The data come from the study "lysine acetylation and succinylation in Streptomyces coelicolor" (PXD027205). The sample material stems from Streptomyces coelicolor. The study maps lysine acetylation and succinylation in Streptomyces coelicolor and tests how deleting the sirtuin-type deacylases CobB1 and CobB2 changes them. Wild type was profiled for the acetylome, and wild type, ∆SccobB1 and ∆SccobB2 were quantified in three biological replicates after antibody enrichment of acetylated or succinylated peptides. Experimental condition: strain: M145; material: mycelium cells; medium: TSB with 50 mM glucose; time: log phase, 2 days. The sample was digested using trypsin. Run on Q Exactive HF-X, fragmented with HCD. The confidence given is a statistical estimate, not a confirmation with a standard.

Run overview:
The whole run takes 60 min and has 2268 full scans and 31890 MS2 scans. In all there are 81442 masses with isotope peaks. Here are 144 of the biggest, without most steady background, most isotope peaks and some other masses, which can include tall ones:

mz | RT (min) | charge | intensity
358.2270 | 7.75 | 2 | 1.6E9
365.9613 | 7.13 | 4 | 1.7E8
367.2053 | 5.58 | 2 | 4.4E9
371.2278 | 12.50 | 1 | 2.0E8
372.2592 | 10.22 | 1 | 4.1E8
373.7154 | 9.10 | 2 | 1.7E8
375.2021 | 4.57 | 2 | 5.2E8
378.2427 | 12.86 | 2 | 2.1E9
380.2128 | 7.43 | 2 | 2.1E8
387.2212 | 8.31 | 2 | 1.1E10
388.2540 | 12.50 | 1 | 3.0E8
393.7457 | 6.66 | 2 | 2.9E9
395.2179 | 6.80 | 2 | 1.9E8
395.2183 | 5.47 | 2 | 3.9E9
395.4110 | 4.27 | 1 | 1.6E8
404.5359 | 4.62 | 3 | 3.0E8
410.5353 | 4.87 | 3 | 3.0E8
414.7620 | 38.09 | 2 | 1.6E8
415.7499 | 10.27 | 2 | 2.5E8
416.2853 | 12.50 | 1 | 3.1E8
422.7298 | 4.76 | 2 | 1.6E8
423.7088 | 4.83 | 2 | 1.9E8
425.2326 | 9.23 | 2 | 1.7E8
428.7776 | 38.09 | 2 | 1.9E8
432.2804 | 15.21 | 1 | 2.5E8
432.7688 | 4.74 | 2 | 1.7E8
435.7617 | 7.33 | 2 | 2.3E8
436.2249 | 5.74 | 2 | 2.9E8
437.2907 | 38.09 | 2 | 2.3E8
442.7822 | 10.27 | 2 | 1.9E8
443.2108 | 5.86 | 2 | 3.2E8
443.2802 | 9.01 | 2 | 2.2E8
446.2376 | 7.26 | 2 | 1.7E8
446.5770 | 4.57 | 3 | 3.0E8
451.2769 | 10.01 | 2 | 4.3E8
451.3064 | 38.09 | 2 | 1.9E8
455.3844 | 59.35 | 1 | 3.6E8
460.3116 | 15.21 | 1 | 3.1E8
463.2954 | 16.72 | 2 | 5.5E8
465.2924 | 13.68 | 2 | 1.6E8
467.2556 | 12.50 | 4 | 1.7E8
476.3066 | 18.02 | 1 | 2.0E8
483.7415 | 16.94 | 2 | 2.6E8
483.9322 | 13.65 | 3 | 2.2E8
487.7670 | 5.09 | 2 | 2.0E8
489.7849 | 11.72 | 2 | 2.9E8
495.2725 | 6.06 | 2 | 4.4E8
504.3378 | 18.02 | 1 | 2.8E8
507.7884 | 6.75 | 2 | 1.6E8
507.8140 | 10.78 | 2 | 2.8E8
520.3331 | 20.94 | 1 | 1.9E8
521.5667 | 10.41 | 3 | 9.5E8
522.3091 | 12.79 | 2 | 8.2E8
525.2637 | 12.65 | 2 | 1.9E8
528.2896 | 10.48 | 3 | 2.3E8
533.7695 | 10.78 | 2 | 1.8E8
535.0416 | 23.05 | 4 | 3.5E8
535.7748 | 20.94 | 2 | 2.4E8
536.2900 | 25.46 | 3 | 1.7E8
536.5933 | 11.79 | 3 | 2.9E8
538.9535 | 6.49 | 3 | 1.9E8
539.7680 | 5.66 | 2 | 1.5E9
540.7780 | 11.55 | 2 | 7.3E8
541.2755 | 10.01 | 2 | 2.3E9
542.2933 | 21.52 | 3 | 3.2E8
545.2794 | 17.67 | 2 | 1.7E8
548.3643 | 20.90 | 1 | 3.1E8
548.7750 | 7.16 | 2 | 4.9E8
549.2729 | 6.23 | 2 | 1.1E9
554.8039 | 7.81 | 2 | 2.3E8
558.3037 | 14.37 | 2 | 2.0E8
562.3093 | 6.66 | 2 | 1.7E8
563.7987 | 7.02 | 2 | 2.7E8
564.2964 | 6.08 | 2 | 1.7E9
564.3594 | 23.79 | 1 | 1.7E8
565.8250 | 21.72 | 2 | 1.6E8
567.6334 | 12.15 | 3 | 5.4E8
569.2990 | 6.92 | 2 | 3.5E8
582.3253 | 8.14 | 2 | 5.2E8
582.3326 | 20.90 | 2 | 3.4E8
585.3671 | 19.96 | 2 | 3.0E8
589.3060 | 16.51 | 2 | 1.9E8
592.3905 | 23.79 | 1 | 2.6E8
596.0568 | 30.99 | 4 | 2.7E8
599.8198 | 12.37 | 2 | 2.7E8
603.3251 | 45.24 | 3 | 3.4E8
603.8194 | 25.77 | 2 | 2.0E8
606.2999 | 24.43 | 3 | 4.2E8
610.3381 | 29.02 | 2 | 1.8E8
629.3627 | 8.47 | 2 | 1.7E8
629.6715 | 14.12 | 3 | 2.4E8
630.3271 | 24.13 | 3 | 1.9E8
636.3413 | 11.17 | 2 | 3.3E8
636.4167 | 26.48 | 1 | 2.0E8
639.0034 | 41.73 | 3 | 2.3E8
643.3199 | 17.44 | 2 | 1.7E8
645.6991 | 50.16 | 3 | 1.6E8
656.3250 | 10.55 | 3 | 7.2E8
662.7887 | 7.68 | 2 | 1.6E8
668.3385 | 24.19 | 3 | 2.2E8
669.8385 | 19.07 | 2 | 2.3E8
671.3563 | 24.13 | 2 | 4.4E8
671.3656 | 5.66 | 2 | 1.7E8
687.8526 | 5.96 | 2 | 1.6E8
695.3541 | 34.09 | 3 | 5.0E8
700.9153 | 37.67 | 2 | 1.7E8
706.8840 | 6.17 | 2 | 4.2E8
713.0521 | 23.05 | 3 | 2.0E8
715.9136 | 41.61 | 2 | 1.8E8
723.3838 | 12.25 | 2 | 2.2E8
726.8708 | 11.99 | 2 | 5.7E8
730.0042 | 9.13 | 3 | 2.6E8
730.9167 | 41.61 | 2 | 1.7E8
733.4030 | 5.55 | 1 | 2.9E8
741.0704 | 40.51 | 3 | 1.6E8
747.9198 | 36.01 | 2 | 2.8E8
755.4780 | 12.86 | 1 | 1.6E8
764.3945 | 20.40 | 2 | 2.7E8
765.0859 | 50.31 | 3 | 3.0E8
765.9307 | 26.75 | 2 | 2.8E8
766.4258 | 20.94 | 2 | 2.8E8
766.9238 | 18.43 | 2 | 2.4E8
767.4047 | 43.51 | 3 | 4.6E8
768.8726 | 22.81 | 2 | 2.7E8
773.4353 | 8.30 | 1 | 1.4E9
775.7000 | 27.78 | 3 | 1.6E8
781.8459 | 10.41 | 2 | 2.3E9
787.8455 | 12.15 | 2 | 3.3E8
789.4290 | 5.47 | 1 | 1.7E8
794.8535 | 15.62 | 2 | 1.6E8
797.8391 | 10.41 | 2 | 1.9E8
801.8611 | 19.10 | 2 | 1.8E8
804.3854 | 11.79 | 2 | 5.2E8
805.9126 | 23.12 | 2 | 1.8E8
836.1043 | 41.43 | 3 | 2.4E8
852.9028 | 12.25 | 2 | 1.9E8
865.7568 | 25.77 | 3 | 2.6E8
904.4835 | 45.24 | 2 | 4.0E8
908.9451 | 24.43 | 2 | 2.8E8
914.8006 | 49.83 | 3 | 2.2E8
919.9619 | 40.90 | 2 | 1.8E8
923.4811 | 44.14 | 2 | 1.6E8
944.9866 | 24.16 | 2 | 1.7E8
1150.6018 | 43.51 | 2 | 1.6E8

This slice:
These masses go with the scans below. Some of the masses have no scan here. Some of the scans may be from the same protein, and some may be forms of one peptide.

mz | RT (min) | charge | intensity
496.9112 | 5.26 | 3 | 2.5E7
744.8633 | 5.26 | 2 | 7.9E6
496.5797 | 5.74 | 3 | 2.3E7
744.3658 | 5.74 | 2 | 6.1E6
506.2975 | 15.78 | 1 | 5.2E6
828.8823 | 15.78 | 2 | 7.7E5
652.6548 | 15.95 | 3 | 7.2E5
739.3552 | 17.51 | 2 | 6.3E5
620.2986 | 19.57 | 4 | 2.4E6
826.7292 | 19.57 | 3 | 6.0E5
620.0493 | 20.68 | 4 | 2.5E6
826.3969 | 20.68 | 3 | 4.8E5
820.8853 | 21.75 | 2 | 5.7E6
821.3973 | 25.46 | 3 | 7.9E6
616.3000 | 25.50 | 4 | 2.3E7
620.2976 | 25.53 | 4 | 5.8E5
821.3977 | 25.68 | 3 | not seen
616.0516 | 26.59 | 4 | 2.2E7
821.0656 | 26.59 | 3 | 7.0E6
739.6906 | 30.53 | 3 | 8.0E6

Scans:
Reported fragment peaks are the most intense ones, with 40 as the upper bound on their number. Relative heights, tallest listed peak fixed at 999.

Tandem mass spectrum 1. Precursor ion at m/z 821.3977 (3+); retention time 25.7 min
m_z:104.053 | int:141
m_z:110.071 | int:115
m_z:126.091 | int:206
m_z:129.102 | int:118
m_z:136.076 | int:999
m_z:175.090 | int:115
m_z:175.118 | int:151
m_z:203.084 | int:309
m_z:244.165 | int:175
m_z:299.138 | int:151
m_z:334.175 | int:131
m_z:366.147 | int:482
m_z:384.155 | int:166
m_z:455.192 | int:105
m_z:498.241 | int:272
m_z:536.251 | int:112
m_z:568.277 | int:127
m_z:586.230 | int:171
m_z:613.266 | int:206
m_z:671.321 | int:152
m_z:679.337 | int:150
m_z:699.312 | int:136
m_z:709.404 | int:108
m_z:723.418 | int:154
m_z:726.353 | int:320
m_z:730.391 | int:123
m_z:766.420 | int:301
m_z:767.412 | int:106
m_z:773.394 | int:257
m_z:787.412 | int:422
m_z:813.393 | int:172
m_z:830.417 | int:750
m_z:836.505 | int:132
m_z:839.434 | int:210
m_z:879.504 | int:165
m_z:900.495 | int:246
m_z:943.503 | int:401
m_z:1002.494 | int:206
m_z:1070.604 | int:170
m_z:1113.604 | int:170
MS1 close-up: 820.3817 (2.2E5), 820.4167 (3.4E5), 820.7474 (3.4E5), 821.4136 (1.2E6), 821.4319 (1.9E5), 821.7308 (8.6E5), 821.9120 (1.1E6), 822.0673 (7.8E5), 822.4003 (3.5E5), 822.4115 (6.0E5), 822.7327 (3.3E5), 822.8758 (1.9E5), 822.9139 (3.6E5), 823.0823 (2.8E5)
Labelled peaks: imm. M = 104.053, imm. H = 110.071, imm. K(ac)-NH3 = 126.091, imm. Y = 136.076, y1 = 175.118, y4 = 498.241, y5 = 613.266, y6 = 726.353, y7 = 839.434, y8 = 1002.494
Sequence: ETGK[+42.0106]TYHITPGTMYLLDGHER as its M+1 isotope (90%)
From: L-ectoine synthase (ectC, Q93RW0)

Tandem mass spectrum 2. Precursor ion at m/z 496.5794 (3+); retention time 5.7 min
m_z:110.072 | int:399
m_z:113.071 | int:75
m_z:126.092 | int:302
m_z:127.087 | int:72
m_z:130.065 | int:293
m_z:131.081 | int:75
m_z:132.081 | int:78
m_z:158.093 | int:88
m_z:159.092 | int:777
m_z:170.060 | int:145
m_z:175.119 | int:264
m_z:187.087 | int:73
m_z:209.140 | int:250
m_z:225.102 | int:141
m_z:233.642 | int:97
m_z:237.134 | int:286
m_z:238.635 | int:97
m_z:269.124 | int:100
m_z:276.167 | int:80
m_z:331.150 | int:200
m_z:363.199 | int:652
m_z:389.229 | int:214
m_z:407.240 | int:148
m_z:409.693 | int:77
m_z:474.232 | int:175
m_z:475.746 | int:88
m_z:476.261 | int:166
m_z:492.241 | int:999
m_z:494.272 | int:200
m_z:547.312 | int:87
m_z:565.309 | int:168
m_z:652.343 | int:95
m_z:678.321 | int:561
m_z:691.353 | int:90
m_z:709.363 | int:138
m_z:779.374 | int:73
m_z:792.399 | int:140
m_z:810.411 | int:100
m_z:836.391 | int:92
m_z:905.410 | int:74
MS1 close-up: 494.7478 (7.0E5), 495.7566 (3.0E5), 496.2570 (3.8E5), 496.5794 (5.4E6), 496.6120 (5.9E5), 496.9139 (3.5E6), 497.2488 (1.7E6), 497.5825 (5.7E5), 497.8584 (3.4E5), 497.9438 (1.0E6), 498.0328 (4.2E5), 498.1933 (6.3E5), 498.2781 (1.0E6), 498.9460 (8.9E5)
Labelled peaks: imm. H = 110.072, imm. K(ac)-NH3 = 126.092, y1-NH3 = 158.093, imm. W = 159.092, y1 = 175.119, a2 = 209.140, b2 = 237.134, b4-H2O^2+ = 238.635, y2 = 276.167, y5-NH3^2+ = 331.150, y3 = 363.199, b3-H2O = 389.229, b3 = 407.240, y7-H2O^2+ = 409.693, y4-H2O = 474.232, b4-H2O = 476.261, y4 = 492.241, b4 = 494.272, b5 = 565.309, b6 = 652.343, y5 = 678.321, b7-H2O = 691.353, b7 = 709.363, y6 = 779.374, b8-H2O = 792.399, b8 = 810.411, y7 = 836.391, y8-H2O = 905.410
Sequence: HVK[+42.0106]SASGTWESTR (99%)
From: L-ectoine synthase (ectC, Q93RW0)

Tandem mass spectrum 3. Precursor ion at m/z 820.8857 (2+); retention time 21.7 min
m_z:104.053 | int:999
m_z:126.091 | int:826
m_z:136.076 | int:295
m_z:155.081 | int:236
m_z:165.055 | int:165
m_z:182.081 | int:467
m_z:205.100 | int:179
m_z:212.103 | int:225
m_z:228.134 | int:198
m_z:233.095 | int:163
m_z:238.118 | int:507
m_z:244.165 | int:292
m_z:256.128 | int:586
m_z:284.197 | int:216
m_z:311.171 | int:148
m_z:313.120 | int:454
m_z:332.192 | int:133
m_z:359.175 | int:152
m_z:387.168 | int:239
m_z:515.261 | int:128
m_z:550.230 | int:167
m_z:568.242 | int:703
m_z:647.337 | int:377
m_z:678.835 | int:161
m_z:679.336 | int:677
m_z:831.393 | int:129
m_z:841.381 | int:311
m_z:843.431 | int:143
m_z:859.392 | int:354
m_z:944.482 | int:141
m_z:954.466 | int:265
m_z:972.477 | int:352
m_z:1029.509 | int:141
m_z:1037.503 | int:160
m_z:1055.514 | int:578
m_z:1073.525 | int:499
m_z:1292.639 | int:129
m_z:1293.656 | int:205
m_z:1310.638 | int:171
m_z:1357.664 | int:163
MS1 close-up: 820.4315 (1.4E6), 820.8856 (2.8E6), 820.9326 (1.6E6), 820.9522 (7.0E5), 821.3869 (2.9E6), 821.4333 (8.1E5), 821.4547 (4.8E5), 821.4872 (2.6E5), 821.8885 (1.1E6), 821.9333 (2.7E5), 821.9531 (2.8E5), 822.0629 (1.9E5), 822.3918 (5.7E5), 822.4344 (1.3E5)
Labelled peaks: imm. M = 104.053, imm. K(ac)-NH3 = 126.091, imm. Y = 136.076, PG internal = 155.081, y1 = 182.081, TM-CO internal = 205.100, GK[+42.0106] internal = 228.134, TM internal = 233.095, TPG-H2O internal = 238.118, TPG internal = 256.128, y2 = 313.120, PGTM internal = 387.168, TYHI internal = 515.261, y5-H2O = 550.230, y5 = 568.242, a7 = 831.393, b7-H2O = 841.381, b7 = 859.392, a8 = 944.482, b8-H2O = 954.466, b8 = 972.477, b9-H2O = 1055.514, b9 = 1073.525, b12-H2O = 1310.638
Sequence: ETGK[+42.0106]TYHITPGTMY (90%)
From: L-ectoine synthase (ectC, Q93RW0)

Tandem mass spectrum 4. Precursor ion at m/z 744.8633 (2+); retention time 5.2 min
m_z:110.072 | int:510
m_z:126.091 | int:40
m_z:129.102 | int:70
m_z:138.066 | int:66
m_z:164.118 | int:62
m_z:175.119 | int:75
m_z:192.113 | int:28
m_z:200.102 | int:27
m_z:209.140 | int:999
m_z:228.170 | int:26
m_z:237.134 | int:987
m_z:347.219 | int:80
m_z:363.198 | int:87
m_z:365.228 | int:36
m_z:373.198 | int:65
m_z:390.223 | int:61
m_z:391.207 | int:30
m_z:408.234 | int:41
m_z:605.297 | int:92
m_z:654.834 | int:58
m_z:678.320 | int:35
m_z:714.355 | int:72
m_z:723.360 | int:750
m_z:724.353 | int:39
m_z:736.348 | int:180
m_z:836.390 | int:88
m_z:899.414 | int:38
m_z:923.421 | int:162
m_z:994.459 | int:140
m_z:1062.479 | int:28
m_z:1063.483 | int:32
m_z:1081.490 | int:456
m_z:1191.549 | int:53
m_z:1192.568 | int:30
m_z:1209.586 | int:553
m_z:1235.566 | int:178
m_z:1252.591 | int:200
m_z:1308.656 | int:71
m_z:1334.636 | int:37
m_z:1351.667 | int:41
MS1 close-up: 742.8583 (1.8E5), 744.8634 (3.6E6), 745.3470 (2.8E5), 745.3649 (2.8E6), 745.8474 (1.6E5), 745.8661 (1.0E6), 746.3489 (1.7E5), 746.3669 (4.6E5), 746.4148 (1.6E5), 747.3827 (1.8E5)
Relative to scan 2, this peptide measures about 1.00 Da heavier. Shared peaks include scan 2's b2, y1, y3, y5 and y7. Shifted by that mass: scan 2's b3 to 408.234.
Labelled peaks: imm. H = 110.072, y1 = 175.119, a2 = 209.140, b2 = 237.134, y3 = 363.198, b3-H2O = 390.223, b3-NH3 = 391.207, b3 = 408.234, y5 = 678.320, precursor-NH3^2+ = 736.348, y7 = 836.390, y8 = 923.421, y9 = 994.459, y10-H2O = 1063.483, y10 = 1081.490, y11-NH3 = 1235.566, y11 = 1252.591, y12-NH3 = 1334.636, y12 = 1351.667
Sequence: HVK[+43.0058]SASGTWESTR (90%)
From: L-ectoine synthase (ectC, Q93RW0)

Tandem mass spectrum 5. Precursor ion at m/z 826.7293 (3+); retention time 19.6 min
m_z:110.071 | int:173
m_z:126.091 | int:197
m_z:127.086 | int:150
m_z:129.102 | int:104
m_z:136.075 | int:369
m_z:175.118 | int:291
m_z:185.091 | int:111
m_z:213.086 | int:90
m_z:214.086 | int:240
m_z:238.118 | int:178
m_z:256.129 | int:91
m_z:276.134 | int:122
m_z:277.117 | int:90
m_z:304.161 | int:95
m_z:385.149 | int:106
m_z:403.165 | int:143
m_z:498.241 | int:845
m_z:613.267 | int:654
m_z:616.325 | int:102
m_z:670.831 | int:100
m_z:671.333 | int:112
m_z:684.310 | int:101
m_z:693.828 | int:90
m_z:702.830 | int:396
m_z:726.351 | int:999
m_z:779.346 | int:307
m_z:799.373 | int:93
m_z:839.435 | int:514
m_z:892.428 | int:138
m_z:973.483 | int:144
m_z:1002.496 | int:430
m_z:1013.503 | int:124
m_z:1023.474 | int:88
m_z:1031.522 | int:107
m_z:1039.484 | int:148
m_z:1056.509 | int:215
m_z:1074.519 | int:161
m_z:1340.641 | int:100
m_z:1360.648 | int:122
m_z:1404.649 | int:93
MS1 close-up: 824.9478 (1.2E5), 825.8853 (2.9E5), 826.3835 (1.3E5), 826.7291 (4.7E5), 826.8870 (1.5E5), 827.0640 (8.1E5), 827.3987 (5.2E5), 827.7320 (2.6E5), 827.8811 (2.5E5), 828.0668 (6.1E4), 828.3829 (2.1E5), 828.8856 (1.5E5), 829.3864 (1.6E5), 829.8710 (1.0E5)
Labelled peaks: imm. H = 110.071, imm. Y = 136.075, y1 = 175.118, b2-H2O = 213.086, TPG-H2O internal = 238.118, TPG internal = 256.129, y2 = 304.161, PGTM[+15.9949] internal = 403.165, y4 = 498.241, y5 = 613.267, y12-CH4SO^2+ = 670.831, y12-CH4SO^2+ M+1 = 671.333, y12-H2O^2+ = 693.828, y12^2+ = 702.830, y6 = 726.351, y7 = 839.435, y8 = 1002.496, b9-H2O = 1056.509, b9 = 1074.519, y12 = 1404.649
Sequence: ETGK[+43.0058]TYHITPGTM[+15.9949]YLLDGHER (35%)
From: L-ectoine synthase (ectC, Q93RW0), if the peptide is right

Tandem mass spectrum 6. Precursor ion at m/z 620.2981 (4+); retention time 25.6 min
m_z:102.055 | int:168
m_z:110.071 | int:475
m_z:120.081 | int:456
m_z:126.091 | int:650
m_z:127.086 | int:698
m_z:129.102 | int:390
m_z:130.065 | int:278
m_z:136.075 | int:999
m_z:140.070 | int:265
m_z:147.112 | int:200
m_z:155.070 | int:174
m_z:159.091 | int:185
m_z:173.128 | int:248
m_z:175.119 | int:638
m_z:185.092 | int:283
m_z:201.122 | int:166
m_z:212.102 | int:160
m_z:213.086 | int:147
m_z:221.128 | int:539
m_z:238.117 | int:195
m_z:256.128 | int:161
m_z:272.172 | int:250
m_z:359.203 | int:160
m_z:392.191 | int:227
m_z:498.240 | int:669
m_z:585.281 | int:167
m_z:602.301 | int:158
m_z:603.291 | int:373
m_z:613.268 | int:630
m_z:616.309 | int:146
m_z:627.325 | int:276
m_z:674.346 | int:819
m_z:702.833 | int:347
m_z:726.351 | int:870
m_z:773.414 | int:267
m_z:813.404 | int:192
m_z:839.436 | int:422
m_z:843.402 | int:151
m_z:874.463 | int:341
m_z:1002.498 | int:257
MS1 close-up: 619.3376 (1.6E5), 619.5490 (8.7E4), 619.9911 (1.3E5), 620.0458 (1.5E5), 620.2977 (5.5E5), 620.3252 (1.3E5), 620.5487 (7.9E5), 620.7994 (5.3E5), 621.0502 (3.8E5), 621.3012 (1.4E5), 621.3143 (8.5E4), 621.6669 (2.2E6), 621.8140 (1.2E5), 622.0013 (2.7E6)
Labelled peaks: a1 = 102.055, imm. H = 110.071, imm. K(ac)-NH3 = 126.091, imm. Y = 136.075, y1 = 175.119, b2-H2O = 213.086, TPG-H2O internal = 238.117, TPG internal = 256.128, y4 = 498.240, y5 = 613.268, y12^2+ = 702.833, y6 = 726.351, y7 = 839.436, y8 = 1002.498
Sequence: ETGK[+42.0106]TYHITPGTM[+15.9949]YLLDGHER as its M+1 isotope (85%)
From: L-ectoine synthase (ectC, Q93RW0)

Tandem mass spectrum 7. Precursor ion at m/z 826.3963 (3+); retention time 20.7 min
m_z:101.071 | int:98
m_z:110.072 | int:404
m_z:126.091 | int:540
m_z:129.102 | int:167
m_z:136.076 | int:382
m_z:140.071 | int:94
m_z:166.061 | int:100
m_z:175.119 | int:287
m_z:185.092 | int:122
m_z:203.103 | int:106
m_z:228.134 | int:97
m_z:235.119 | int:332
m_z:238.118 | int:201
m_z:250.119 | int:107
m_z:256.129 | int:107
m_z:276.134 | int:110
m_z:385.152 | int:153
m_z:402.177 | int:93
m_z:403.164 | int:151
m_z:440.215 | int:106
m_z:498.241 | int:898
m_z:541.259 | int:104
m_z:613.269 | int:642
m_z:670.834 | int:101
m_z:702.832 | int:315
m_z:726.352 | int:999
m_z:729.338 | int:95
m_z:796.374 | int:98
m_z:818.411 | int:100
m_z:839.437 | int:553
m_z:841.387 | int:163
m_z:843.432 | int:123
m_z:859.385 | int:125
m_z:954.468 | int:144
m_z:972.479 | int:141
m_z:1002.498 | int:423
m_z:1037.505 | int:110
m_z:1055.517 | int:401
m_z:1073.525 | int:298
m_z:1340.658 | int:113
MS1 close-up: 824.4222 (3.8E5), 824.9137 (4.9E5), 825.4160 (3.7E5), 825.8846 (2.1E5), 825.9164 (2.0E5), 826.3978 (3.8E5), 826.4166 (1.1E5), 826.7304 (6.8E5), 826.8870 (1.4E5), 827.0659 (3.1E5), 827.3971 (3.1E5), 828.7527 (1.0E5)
Labelled peaks: imm. H = 110.072, imm. K(ac)-NH3 = 126.091, imm. Y = 136.076, y1 = 175.119, a2 = 203.103, GK[+42.0106] internal = 228.134, TPG-H2O internal = 238.118, TPG internal = 256.129, TYH internal = 402.177, PGTM[+15.9949] internal = 403.164, b4-H2O = 440.215, y4 = 498.241, b5-H2O = 541.259, y5 = 613.269, y12-CH4SO^2+ = 670.834, y12^2+ = 702.832, y6 = 726.352, b13-H2O^2+ = 729.338, y7 = 839.437, b7-H2O = 841.387, b8-H2O = 954.468, b8 = 972.479, y8 = 1002.498, b9-H2O = 1055.517, b9 = 1073.525, y12-CH4SO = 1340.658
Sequence: ETGK[+42.0106]TYHITPGTM[+15.9949]YLLDGHER (85%)
From: L-ectoine synthase (ectC, Q93RW0)

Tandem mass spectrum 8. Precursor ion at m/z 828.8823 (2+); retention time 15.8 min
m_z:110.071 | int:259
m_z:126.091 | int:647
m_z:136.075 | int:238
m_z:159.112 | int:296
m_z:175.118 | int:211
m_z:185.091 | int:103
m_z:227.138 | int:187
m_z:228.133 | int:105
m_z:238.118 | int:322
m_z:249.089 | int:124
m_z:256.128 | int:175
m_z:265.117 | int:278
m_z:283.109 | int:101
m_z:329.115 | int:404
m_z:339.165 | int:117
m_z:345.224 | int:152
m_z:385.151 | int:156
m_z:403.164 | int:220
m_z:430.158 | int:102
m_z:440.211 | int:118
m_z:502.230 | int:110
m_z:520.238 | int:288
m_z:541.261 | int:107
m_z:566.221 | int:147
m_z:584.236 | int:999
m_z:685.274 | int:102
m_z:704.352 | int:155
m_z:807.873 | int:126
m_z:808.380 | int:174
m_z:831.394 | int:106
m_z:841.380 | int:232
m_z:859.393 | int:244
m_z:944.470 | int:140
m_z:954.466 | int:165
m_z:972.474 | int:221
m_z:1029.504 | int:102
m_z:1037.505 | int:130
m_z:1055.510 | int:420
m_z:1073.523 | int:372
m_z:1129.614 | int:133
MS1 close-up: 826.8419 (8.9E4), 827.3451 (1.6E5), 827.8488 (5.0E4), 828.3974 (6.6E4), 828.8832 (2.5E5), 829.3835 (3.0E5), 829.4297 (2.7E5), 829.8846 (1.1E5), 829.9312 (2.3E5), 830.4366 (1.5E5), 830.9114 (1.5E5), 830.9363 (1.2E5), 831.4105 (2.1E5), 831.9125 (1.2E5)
Relative to scan 3, this peptide measures about 15.99 Da heavier. The peaks in common include scan 3's b7, b8 and b9. Shifted by that mass: that scan's y2 to 329.115, y5 to 584.236.
Labelled peaks: imm. H = 110.071, imm. K(ac)-NH3 = 126.091, imm. Y = 136.075, GK[+42.0106] internal = 228.133, TPG-H2O internal = 238.118, TM[+15.9949] internal = 249.089, TPG internal = 256.128, y2-CH4SO = 265.117, y2 = 329.115, PGTM[+15.9949] internal = 403.164, y3 = 430.158, b4-H2O = 440.211, y5-CH4SO = 520.238, b5-H2O = 541.261, y5-H2O = 566.221, y5 = 584.236, a7 = 831.394, b7-H2O = 841.380, b7 = 859.393, b8-H2O = 954.466, b8 = 972.474, b9-H2O = 1055.510, b9 = 1073.523
Sequence: ETGK[+42.0106]TYHITPGTM[+15.9949]Y (90%)
From: L-ectoine synthase (ectC, Q93RW0)

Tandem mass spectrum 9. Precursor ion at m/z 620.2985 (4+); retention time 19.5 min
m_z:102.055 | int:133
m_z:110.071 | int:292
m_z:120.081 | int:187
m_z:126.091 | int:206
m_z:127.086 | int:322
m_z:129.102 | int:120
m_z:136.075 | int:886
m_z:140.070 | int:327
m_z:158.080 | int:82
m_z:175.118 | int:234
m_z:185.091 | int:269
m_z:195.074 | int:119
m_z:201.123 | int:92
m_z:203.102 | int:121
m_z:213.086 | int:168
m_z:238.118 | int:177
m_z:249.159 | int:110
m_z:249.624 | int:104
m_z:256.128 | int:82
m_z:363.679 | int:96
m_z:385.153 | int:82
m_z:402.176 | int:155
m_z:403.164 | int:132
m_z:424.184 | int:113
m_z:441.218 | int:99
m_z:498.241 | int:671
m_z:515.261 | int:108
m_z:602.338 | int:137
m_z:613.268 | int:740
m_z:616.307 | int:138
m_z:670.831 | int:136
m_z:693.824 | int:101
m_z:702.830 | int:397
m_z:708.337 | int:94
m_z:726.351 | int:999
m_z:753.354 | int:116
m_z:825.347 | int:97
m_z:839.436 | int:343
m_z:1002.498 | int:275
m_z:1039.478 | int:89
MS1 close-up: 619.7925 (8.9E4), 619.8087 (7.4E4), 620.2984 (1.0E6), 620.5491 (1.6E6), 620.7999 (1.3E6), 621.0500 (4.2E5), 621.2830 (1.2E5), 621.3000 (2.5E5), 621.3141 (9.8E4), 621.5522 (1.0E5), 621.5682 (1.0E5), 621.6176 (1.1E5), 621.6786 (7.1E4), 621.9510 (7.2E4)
Labelled peaks: a1 = 102.055, imm. H = 110.071, imm. K(ac)-NH3 = 126.091, imm. Y = 136.075, y1 = 175.118, a2 = 203.102, b2-H2O = 213.086, TPG-H2O internal = 238.118, y4^2+ = 249.624, TPG internal = 256.128, y6^2+ = 363.679, TYH internal = 402.176, PGTM[+15.9949] internal = 403.164, y3 = 441.218, y4 = 498.241, TYHI internal = 515.261, y5 = 613.268, y12-CH4SO^2+ = 670.831, y12-H2O^2+ = 693.824, y12^2+ = 702.830, y6-H2O = 708.337, y6 = 726.351, y13^2+ = 753.354, y7 = 839.436, y8 = 1002.498
Sequence: ETGK[+42.0106]TYHITPGTM[+15.9949]YLLDGHER as its M+1 isotope (85%)
From: L-ectoine synthase (ectC, Q93RW0)

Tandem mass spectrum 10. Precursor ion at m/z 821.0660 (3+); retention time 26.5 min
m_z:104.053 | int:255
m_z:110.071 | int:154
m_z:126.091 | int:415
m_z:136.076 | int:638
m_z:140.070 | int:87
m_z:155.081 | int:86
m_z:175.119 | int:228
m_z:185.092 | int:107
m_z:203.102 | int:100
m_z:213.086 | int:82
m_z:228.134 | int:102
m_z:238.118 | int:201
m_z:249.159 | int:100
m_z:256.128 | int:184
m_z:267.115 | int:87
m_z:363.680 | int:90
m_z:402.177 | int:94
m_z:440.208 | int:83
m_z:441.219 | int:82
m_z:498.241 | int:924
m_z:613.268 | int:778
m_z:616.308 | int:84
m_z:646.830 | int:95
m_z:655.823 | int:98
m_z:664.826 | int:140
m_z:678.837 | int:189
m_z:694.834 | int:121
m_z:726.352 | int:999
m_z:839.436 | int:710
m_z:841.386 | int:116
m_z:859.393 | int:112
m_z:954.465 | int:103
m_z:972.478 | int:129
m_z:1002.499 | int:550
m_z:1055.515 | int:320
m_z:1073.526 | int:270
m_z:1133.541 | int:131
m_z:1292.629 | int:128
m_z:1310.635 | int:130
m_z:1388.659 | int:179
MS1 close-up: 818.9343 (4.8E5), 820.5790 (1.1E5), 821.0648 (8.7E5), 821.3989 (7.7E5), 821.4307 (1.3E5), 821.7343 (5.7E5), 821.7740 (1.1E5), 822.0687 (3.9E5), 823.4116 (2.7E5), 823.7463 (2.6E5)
Compared with scan 7, this peptide measures about 15.99 Da lighter. Recurring here: scan 7's b8, b9, y1, y4, y5, y6, y7 and y8. Moved by the same mass, divided by the ion's charge: scan 7's y12^2+ to 694.834.
Labelled peaks: imm. M = 104.053, imm. H = 110.071, imm. K(ac)-NH3 = 126.091, imm. Y = 136.076, PG internal = 155.081, y1 = 175.119, a2 = 203.102, b2-H2O = 213.086, GK[+42.0106] internal = 228.134, TPG-H2O internal = 238.118, TPG internal = 256.128, y6^2+ = 363.680, TYH internal = 402.177, y3 = 441.219, y4 = 498.241, y5 = 613.268, b12-H2O^2+ = 655.823, b12^2+ = 664.826, y12^2+ = 694.834, y6 = 726.352, y7 = 839.436, b7-H2O = 841.386, b7 = 859.393, b8-H2O = 954.465, b8 = 972.478, y8 = 1002.499, b9-H2O = 1055.515, b9 = 1073.526, y9 = 1133.541, b12-H2O = 1310.635, y12 = 1388.659
Sequence: ETGK[+42.0106]TYHITPGTMYLLDGHER (99%)
From: L-ectoine synthase (ectC, Q93RW0)

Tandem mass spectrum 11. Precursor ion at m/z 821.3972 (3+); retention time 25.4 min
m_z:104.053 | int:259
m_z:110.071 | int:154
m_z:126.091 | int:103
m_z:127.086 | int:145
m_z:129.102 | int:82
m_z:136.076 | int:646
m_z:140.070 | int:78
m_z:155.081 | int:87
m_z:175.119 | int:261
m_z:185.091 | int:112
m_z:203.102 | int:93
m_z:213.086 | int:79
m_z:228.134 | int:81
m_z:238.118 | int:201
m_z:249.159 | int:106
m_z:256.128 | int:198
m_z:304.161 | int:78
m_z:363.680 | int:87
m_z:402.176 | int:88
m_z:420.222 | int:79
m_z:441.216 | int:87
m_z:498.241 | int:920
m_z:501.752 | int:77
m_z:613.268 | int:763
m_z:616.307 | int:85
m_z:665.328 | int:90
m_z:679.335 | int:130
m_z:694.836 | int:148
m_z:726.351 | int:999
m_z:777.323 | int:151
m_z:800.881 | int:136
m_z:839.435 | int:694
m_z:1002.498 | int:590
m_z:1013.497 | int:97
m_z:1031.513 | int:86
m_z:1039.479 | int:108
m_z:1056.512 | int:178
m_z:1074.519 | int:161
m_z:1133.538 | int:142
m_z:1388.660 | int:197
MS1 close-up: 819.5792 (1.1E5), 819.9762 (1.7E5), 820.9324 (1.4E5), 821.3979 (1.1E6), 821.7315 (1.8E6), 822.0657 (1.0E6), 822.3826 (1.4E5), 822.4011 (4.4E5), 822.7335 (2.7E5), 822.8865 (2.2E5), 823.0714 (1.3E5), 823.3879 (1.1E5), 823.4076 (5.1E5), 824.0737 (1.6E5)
Against scan 10, the neutral mass is about 0.99 Da heavier. The peaks in common include scan 10's y5, y6, y6^2+, y7, y8, y9, y12 and y12^2+. Moved by the same mass, divided by the ion's charge: scan 10's b9 to 1074.519, b12^2+ to 665.328.
Labelled peaks: imm. M = 104.053, imm. H = 110.071, PG-CO internal = 127.086, imm. Y = 136.076, PG internal = 155.081, y1 = 175.119, a2 = 203.102, b2-H2O = 213.086, TPG-H2O internal = 238.118, TPG internal = 256.128, y2 = 304.161, y6^2+ = 363.680, TYH internal = 402.176, y7^2+ = 420.222, y3 = 441.216, y4 = 498.241, y8^2+ = 501.752, y5 = 613.268, b12^2+ = 665.328, y12^2+ = 694.836, y6 = 726.351, y7 = 839.435, y8 = 1002.498, b9-H2O = 1056.512, b9 = 1074.519, y9 = 1133.538, y12 = 1388.660
Sequence: ETGK[+43.0058]TYHITPGTMYLLDGHER (90%)
From: L-ectoine synthase (ectC, Q93RW0)

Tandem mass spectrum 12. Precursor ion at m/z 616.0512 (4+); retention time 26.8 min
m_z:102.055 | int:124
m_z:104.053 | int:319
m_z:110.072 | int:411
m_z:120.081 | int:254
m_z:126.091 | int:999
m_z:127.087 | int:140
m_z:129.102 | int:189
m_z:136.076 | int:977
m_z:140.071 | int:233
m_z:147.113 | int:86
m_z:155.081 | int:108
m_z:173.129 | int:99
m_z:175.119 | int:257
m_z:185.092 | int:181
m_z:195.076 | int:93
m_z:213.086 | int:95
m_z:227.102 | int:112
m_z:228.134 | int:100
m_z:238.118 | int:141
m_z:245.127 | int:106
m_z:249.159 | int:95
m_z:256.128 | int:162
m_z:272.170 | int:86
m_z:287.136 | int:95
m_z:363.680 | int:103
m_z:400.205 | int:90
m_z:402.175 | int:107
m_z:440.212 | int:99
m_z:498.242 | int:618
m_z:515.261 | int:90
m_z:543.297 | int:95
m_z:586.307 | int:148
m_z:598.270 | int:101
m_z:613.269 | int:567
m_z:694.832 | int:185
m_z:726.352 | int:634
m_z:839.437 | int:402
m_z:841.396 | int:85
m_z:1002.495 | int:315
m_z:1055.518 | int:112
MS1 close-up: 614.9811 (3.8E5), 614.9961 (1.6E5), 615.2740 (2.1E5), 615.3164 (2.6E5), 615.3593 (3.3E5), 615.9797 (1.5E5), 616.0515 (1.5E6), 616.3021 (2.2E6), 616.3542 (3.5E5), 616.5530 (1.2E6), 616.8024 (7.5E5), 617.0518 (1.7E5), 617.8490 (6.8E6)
The same neutral mass as scan 10, in a different charge state and at about the same time. Shared peaks include scan 10's y1, y4, y5, y6, y6^2+, y7, y8 and y12^2+.
Labelled peaks: a1 = 102.055, imm. M = 104.053, imm. H = 110.072, imm. K(ac)-NH3 = 126.091, PG-CO internal = 127.087, imm. Y = 136.076, PG internal = 155.081, y1 = 175.119, b2-H2O = 213.086, GK[+42.0106] internal = 228.134, TPG-H2O internal = 238.118, TPG internal = 256.128, b7^3+ = 287.136, y6^2+ = 363.680, TYH internal = 402.175, b4-H2O = 440.212, y4 = 498.242, TYHI internal = 515.261, y5 = 613.269, y12^2+ = 694.832, y6 = 726.352, y7 = 839.437, y8 = 1002.495, b9-H2O = 1055.518
Sequence: ETGK[+42.0106]TYHITPGTMYLLDGHER (90%)
From: L-ectoine synthase (ectC, Q93RW0)

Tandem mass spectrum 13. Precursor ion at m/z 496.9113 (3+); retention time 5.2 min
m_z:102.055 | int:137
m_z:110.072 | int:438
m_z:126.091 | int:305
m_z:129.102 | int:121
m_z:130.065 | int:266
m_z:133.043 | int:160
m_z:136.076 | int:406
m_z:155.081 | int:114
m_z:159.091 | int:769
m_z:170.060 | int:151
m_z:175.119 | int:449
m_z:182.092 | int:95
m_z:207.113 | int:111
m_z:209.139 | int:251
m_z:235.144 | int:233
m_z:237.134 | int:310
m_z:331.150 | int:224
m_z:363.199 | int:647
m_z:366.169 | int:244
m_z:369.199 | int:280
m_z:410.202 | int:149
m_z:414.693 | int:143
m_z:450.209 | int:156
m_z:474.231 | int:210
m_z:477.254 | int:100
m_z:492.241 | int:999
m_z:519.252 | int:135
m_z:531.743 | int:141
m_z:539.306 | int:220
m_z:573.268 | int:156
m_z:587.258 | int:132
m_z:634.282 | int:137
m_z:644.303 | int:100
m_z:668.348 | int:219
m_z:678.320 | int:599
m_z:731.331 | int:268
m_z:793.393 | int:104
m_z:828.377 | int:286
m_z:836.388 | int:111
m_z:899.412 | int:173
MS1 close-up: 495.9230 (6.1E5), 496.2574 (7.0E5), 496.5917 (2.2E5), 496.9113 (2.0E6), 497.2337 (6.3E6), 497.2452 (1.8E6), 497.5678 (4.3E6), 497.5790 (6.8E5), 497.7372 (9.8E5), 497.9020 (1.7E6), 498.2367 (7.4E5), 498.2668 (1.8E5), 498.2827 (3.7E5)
The same neutral mass as scan 4, at another charge and at about the same time. Shared peaks include scan 4's b2, y1, y3, y5 and y7.
Labelled peaks: imm. E = 102.055, imm. H = 110.072, imm. W = 159.091, y1 = 175.119, a2 = 209.139, b2 = 237.134, y5-NH3^2+ = 331.150, y3 = 363.199, y4-H2O = 474.231, b4-H2O = 477.254, y4 = 492.241, y5 = 678.320, b8-H2O = 793.393, y7 = 836.388
Sequence: HVK[+43.0058]SASGTWESTR (90%)
From: L-ectoine synthase (ectC, Q93RW0)

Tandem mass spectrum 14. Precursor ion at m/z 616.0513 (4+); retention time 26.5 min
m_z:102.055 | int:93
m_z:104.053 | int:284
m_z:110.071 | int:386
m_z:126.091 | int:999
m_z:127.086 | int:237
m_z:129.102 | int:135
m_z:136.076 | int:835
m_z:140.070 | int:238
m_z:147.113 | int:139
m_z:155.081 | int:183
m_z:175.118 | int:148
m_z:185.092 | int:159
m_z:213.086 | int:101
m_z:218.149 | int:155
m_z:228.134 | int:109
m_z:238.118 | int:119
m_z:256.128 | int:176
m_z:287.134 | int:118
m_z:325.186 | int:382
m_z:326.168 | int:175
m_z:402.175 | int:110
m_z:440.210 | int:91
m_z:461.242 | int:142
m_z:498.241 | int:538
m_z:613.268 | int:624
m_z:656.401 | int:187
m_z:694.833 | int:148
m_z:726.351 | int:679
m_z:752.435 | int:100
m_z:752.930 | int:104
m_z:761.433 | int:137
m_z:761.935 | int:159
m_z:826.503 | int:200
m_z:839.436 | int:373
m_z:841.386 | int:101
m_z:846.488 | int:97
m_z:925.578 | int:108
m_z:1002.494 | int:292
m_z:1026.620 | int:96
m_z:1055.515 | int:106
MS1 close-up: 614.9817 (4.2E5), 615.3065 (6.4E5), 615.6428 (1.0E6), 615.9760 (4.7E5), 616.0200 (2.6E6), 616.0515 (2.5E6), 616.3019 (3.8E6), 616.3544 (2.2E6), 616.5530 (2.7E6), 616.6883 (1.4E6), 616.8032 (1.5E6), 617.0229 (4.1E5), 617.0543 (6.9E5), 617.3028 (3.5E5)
The same neutral mass as scan 10, at another charge and at about the same time. Shared peaks include that scan's y1, y4, y5, y6, y7, y8 and y12^2+.
Labelled peaks: a1 = 102.055, imm. M = 104.053, imm. H = 110.071, imm. K(ac)-NH3 = 126.091, PG-CO internal = 127.086, imm. Y = 136.076, PG internal = 155.081, y1 = 175.118, b2-H2O = 213.086, GK[+42.0106] internal = 228.134, TPG-H2O internal = 238.118, TPG internal = 256.128, b7^3+ = 287.134, TYH internal = 402.175, b4-H2O = 440.210, y4 = 498.241, y5 = 613.268, y12^2+ = 694.833, y6 = 726.351, y7 = 839.436, b7-H2O = 841.386, y8 = 1002.494, b9-H2O = 1055.515
Sequence: ETGK[+42.0106]TYHITPGTMYLLDGHER (90%)
From: L-ectoine synthase (ectC, Q93RW0)

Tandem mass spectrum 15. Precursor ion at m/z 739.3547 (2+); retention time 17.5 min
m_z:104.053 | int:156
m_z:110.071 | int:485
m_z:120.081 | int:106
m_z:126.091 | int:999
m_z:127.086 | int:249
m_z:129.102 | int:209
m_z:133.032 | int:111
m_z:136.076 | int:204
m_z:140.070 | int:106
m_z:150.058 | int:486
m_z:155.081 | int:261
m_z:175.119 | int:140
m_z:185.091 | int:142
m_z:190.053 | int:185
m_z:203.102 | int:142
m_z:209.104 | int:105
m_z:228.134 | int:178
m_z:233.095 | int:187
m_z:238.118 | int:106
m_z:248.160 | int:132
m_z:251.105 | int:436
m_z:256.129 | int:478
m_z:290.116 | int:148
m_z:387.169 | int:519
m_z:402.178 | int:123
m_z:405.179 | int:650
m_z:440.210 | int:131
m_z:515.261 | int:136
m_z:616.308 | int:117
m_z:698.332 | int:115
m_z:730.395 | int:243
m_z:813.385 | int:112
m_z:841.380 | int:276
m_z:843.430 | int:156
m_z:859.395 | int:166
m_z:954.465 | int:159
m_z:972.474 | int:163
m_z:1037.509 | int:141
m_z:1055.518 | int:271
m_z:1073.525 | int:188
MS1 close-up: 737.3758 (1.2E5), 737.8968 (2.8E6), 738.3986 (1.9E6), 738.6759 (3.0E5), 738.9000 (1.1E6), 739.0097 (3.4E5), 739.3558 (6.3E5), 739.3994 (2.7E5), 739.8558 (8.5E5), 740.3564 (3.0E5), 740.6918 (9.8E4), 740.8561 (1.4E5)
Relative to scan 3, the neutral mass is about 163.06 Da lighter. Shared peaks include scan 3's b7, b8 and b9. Moved by the same mass: scan 3's y2 to 150.058 (y1 here), y5 to 405.179 (y4 here).
Labelled peaks: imm. M = 104.053, imm. H = 110.071, imm. K(ac)-NH3 = 126.091, PG-CO internal = 127.086, imm. Y = 136.076, y1 = 150.058, PG internal = 155.081, a2 = 203.102, GK[+42.0106] internal = 228.134, y2-H2O = 233.095, TPG-H2O internal = 238.118, y2 = 251.105, TPG internal = 256.129, y3-H2O = 290.116, y4-H2O = 387.169, TYH internal = 402.178, y4 = 405.179, b4-H2O = 440.210, TYHI internal = 515.261, b7-H2O = 841.380, b7 = 859.395, b8-H2O = 954.465, b8 = 972.474, b9-H2O = 1055.518, b9 = 1073.525
Sequence: ETGK[+42.0106]TYHITPGTM (90%)
From: L-ectoine synthase (ectC, Q93RW0)

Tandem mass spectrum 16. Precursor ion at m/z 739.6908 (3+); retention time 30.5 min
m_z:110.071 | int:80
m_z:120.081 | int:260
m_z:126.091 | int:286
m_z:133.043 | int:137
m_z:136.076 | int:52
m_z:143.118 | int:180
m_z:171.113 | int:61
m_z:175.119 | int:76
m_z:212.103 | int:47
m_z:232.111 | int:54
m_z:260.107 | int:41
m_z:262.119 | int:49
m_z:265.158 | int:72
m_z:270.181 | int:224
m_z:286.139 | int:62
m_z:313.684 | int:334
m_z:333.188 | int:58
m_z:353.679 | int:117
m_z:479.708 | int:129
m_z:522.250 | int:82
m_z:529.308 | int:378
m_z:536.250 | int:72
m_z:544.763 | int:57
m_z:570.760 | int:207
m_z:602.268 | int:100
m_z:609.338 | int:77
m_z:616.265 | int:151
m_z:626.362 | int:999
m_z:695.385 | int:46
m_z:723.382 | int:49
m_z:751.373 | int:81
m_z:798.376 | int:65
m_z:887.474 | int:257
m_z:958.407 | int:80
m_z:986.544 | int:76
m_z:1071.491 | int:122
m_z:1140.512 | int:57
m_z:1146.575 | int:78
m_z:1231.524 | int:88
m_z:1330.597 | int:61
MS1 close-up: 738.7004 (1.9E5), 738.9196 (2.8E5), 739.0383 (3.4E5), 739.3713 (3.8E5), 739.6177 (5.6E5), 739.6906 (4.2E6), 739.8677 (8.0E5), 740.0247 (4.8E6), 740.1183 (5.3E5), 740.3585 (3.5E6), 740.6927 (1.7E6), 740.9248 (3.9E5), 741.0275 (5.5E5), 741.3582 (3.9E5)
Labelled peaks: imm. H = 110.071, imm. F = 120.081, imm. K(ac)-NH3 = 126.091, imm. C(cam) = 133.043, imm. K(ac) = 143.118, y1 = 175.119, NP internal = 212.103, C[+57.0215]V-CO internal = 232.111, C[+57.0215]V internal = 260.107, FN internal = 262.119, y5^2+ = 265.158, b2 = 270.181, y6^2+ = 313.684, y3 = 333.188, b7^2+ = 479.708, y5 = 529.308, b8^2+ = 536.250, y6-NH3 = 609.338, b9^2+ = 616.265, y6 = 626.362, y7-NH3 = 723.382, b6 = 798.376, y8 = 887.474, b7 = 958.407, y9 = 986.544, b8 = 1071.491, y10 = 1146.575, b9 = 1231.524, b10 = 1330.597
Sequence: VK[+42.0106]EDFHC[+57.0215]IC[+57.0215]VFNPPVTGR (98%)
From: L-ectoine synthase (ectC, Q93RW0)

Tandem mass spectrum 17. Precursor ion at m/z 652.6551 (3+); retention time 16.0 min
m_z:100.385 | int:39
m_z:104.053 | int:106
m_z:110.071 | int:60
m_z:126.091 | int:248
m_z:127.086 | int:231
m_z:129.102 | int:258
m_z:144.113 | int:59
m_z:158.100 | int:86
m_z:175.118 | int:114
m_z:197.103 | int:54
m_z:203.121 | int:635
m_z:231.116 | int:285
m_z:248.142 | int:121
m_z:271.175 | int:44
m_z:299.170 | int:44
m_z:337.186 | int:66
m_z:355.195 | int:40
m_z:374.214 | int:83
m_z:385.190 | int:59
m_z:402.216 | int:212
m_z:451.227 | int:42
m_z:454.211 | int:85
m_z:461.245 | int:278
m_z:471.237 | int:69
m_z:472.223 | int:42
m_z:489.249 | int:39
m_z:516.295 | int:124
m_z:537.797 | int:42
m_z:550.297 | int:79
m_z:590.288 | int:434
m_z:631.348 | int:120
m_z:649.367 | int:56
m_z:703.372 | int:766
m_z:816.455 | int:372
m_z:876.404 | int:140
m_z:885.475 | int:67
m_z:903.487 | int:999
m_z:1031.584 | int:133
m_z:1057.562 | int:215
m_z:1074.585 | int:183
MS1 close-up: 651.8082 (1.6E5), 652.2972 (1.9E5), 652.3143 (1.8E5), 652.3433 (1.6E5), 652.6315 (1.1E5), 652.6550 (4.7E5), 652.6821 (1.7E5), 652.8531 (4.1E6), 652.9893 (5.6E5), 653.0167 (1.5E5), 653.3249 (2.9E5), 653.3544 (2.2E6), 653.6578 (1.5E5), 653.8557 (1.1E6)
Labelled peaks: imm. H = 110.071, imm. K(ac)-NH3 = 126.091, y1 = 175.118, b4 = 451.227, b5 = 550.297, b6-H2O = 631.348, b6 = 649.367, y8 = 876.404
Sequence: HIEAVVC[+57.0215]TK[+42.0106]GDAELTDR (75%)
From: L-ectoine synthase (ectC, Q93RW0), if the peptide is right

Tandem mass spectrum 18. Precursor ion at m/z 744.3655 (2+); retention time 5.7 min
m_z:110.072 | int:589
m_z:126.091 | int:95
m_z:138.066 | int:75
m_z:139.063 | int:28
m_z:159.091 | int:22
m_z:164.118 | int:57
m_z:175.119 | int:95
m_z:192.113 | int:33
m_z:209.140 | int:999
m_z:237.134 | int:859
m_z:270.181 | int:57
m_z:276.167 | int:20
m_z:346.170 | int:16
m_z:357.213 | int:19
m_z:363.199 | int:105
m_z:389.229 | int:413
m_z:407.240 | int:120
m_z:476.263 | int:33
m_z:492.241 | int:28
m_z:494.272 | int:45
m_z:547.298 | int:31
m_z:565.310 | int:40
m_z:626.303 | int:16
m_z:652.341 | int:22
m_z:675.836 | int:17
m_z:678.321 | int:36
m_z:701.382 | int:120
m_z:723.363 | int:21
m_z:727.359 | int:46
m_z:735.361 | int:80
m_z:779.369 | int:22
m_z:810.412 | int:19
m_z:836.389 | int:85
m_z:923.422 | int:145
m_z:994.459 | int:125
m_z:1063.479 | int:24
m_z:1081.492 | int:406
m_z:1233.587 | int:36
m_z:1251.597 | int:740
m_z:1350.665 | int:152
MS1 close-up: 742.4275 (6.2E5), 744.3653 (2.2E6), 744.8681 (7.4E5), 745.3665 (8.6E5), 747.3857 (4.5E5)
The same neutral mass as scan 2, at another charge and at about the same time. Recurring here: scan 2's b8, y1, y2, y3, y4, y5, y6 and y7.
Labelled peaks: imm. H = 110.072, imm. K(ac)-NH3 = 126.091, imm. W = 159.091, y1 = 175.119, a2 = 209.140, b2 = 237.134, VK[+42.0106] internal = 270.181, y2 = 276.167, y3-NH3 = 346.170, VK[+42.0106]S internal = 357.213, y3 = 363.199, b3-H2O = 389.229, b3 = 407.240, b4-H2O = 476.263, y4 = 492.241, b4 = 494.272, b5-H2O = 547.298, b5 = 565.310, y11^2+ = 626.303, b6 = 652.341, y12^2+ = 675.836, y5 = 678.321, precursor-H2O^2+ = 735.361, y6 = 779.369, b8 = 810.412, y7 = 836.389, y8 = 923.422, y9 = 994.459, y10-H2O = 1063.479, y10 = 1081.492, y11-H2O = 1233.587, y11 = 1251.597, y12 = 1350.665
Sequence: HVK[+42.0106]SASGTWESTR (99%)
From: L-ectoine synthase (ectC, Q93RW0)

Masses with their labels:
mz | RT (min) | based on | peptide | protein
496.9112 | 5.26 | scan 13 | HVK[+43.0058]SASGTWESTR | ectC
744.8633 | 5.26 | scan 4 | HVK[+43.0058]SASGTWESTR | ectC
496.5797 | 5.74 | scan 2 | HVK[+42.0106]SASGTWESTR | ectC
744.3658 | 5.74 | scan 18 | HVK[+42.0106]SASGTWESTR | ectC
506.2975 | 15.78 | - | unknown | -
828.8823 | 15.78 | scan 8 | ETGK[+42.0106]TYHITPGTM[+15.9949]Y | ectC
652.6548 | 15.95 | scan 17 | HIEAVVC[+57.0215]TK[+42.0106]GDAELTDR (uncertain) | ectC, if the peptide is right
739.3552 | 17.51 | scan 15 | ETGK[+42.0106]TYHITPGTM | ectC
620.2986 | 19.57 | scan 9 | ETGK[+42.0106]TYHITPGTM[+15.9949]YLLDGHER as its M+1 isotope | ectC
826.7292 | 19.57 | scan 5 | ETGK[+43.0058]TYHITPGTM[+15.9949]YLLDGHER (only a guess) | ectC, if the peptide is right
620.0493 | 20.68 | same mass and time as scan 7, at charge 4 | ETGK[+42.0106]TYHITPGTM[+15.9949]YLLDGHER | ectC
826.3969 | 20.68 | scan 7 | ETGK[+42.0106]TYHITPGTM[+15.9949]YLLDGHER | ectC
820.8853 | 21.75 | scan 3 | ETGK[+42.0106]TYHITPGTMY | ectC
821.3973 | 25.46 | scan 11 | ETGK[+43.0058]TYHITPGTMYLLDGHER | ectC
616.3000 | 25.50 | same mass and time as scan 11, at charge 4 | ETGK[+43.0058]TYHITPGTMYLLDGHER | ectC
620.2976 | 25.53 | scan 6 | ETGK[+42.0106]TYHITPGTM[+15.9949]YLLDGHER as its M+1 isotope | ectC
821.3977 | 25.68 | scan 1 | ETGK[+42.0106]TYHITPGTMYLLDGHER as its M+1 isotope | ectC
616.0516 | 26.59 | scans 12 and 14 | ETGK[+42.0106]TYHITPGTMYLLDGHER | ectC
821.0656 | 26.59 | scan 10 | ETGK[+42.0106]TYHITPGTMYLLDGHER | ectC
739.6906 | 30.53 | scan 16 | VK[+42.0106]EDFHC[+57.0215]IC[+57.0215]VFNPPVTGR | ectC

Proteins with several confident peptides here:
- Scans 1, 2, 3, 4, 6, 7, 8, 9, 10, 11, 12, 13, 14, 15, 16 and 18: 5 peptides of L-ectoine synthase (ectC, Q93RW0). These scans cover residues 15-27, 74-94 and 99-116 of its 132 residues. Scans 5 and 17 may belong here too.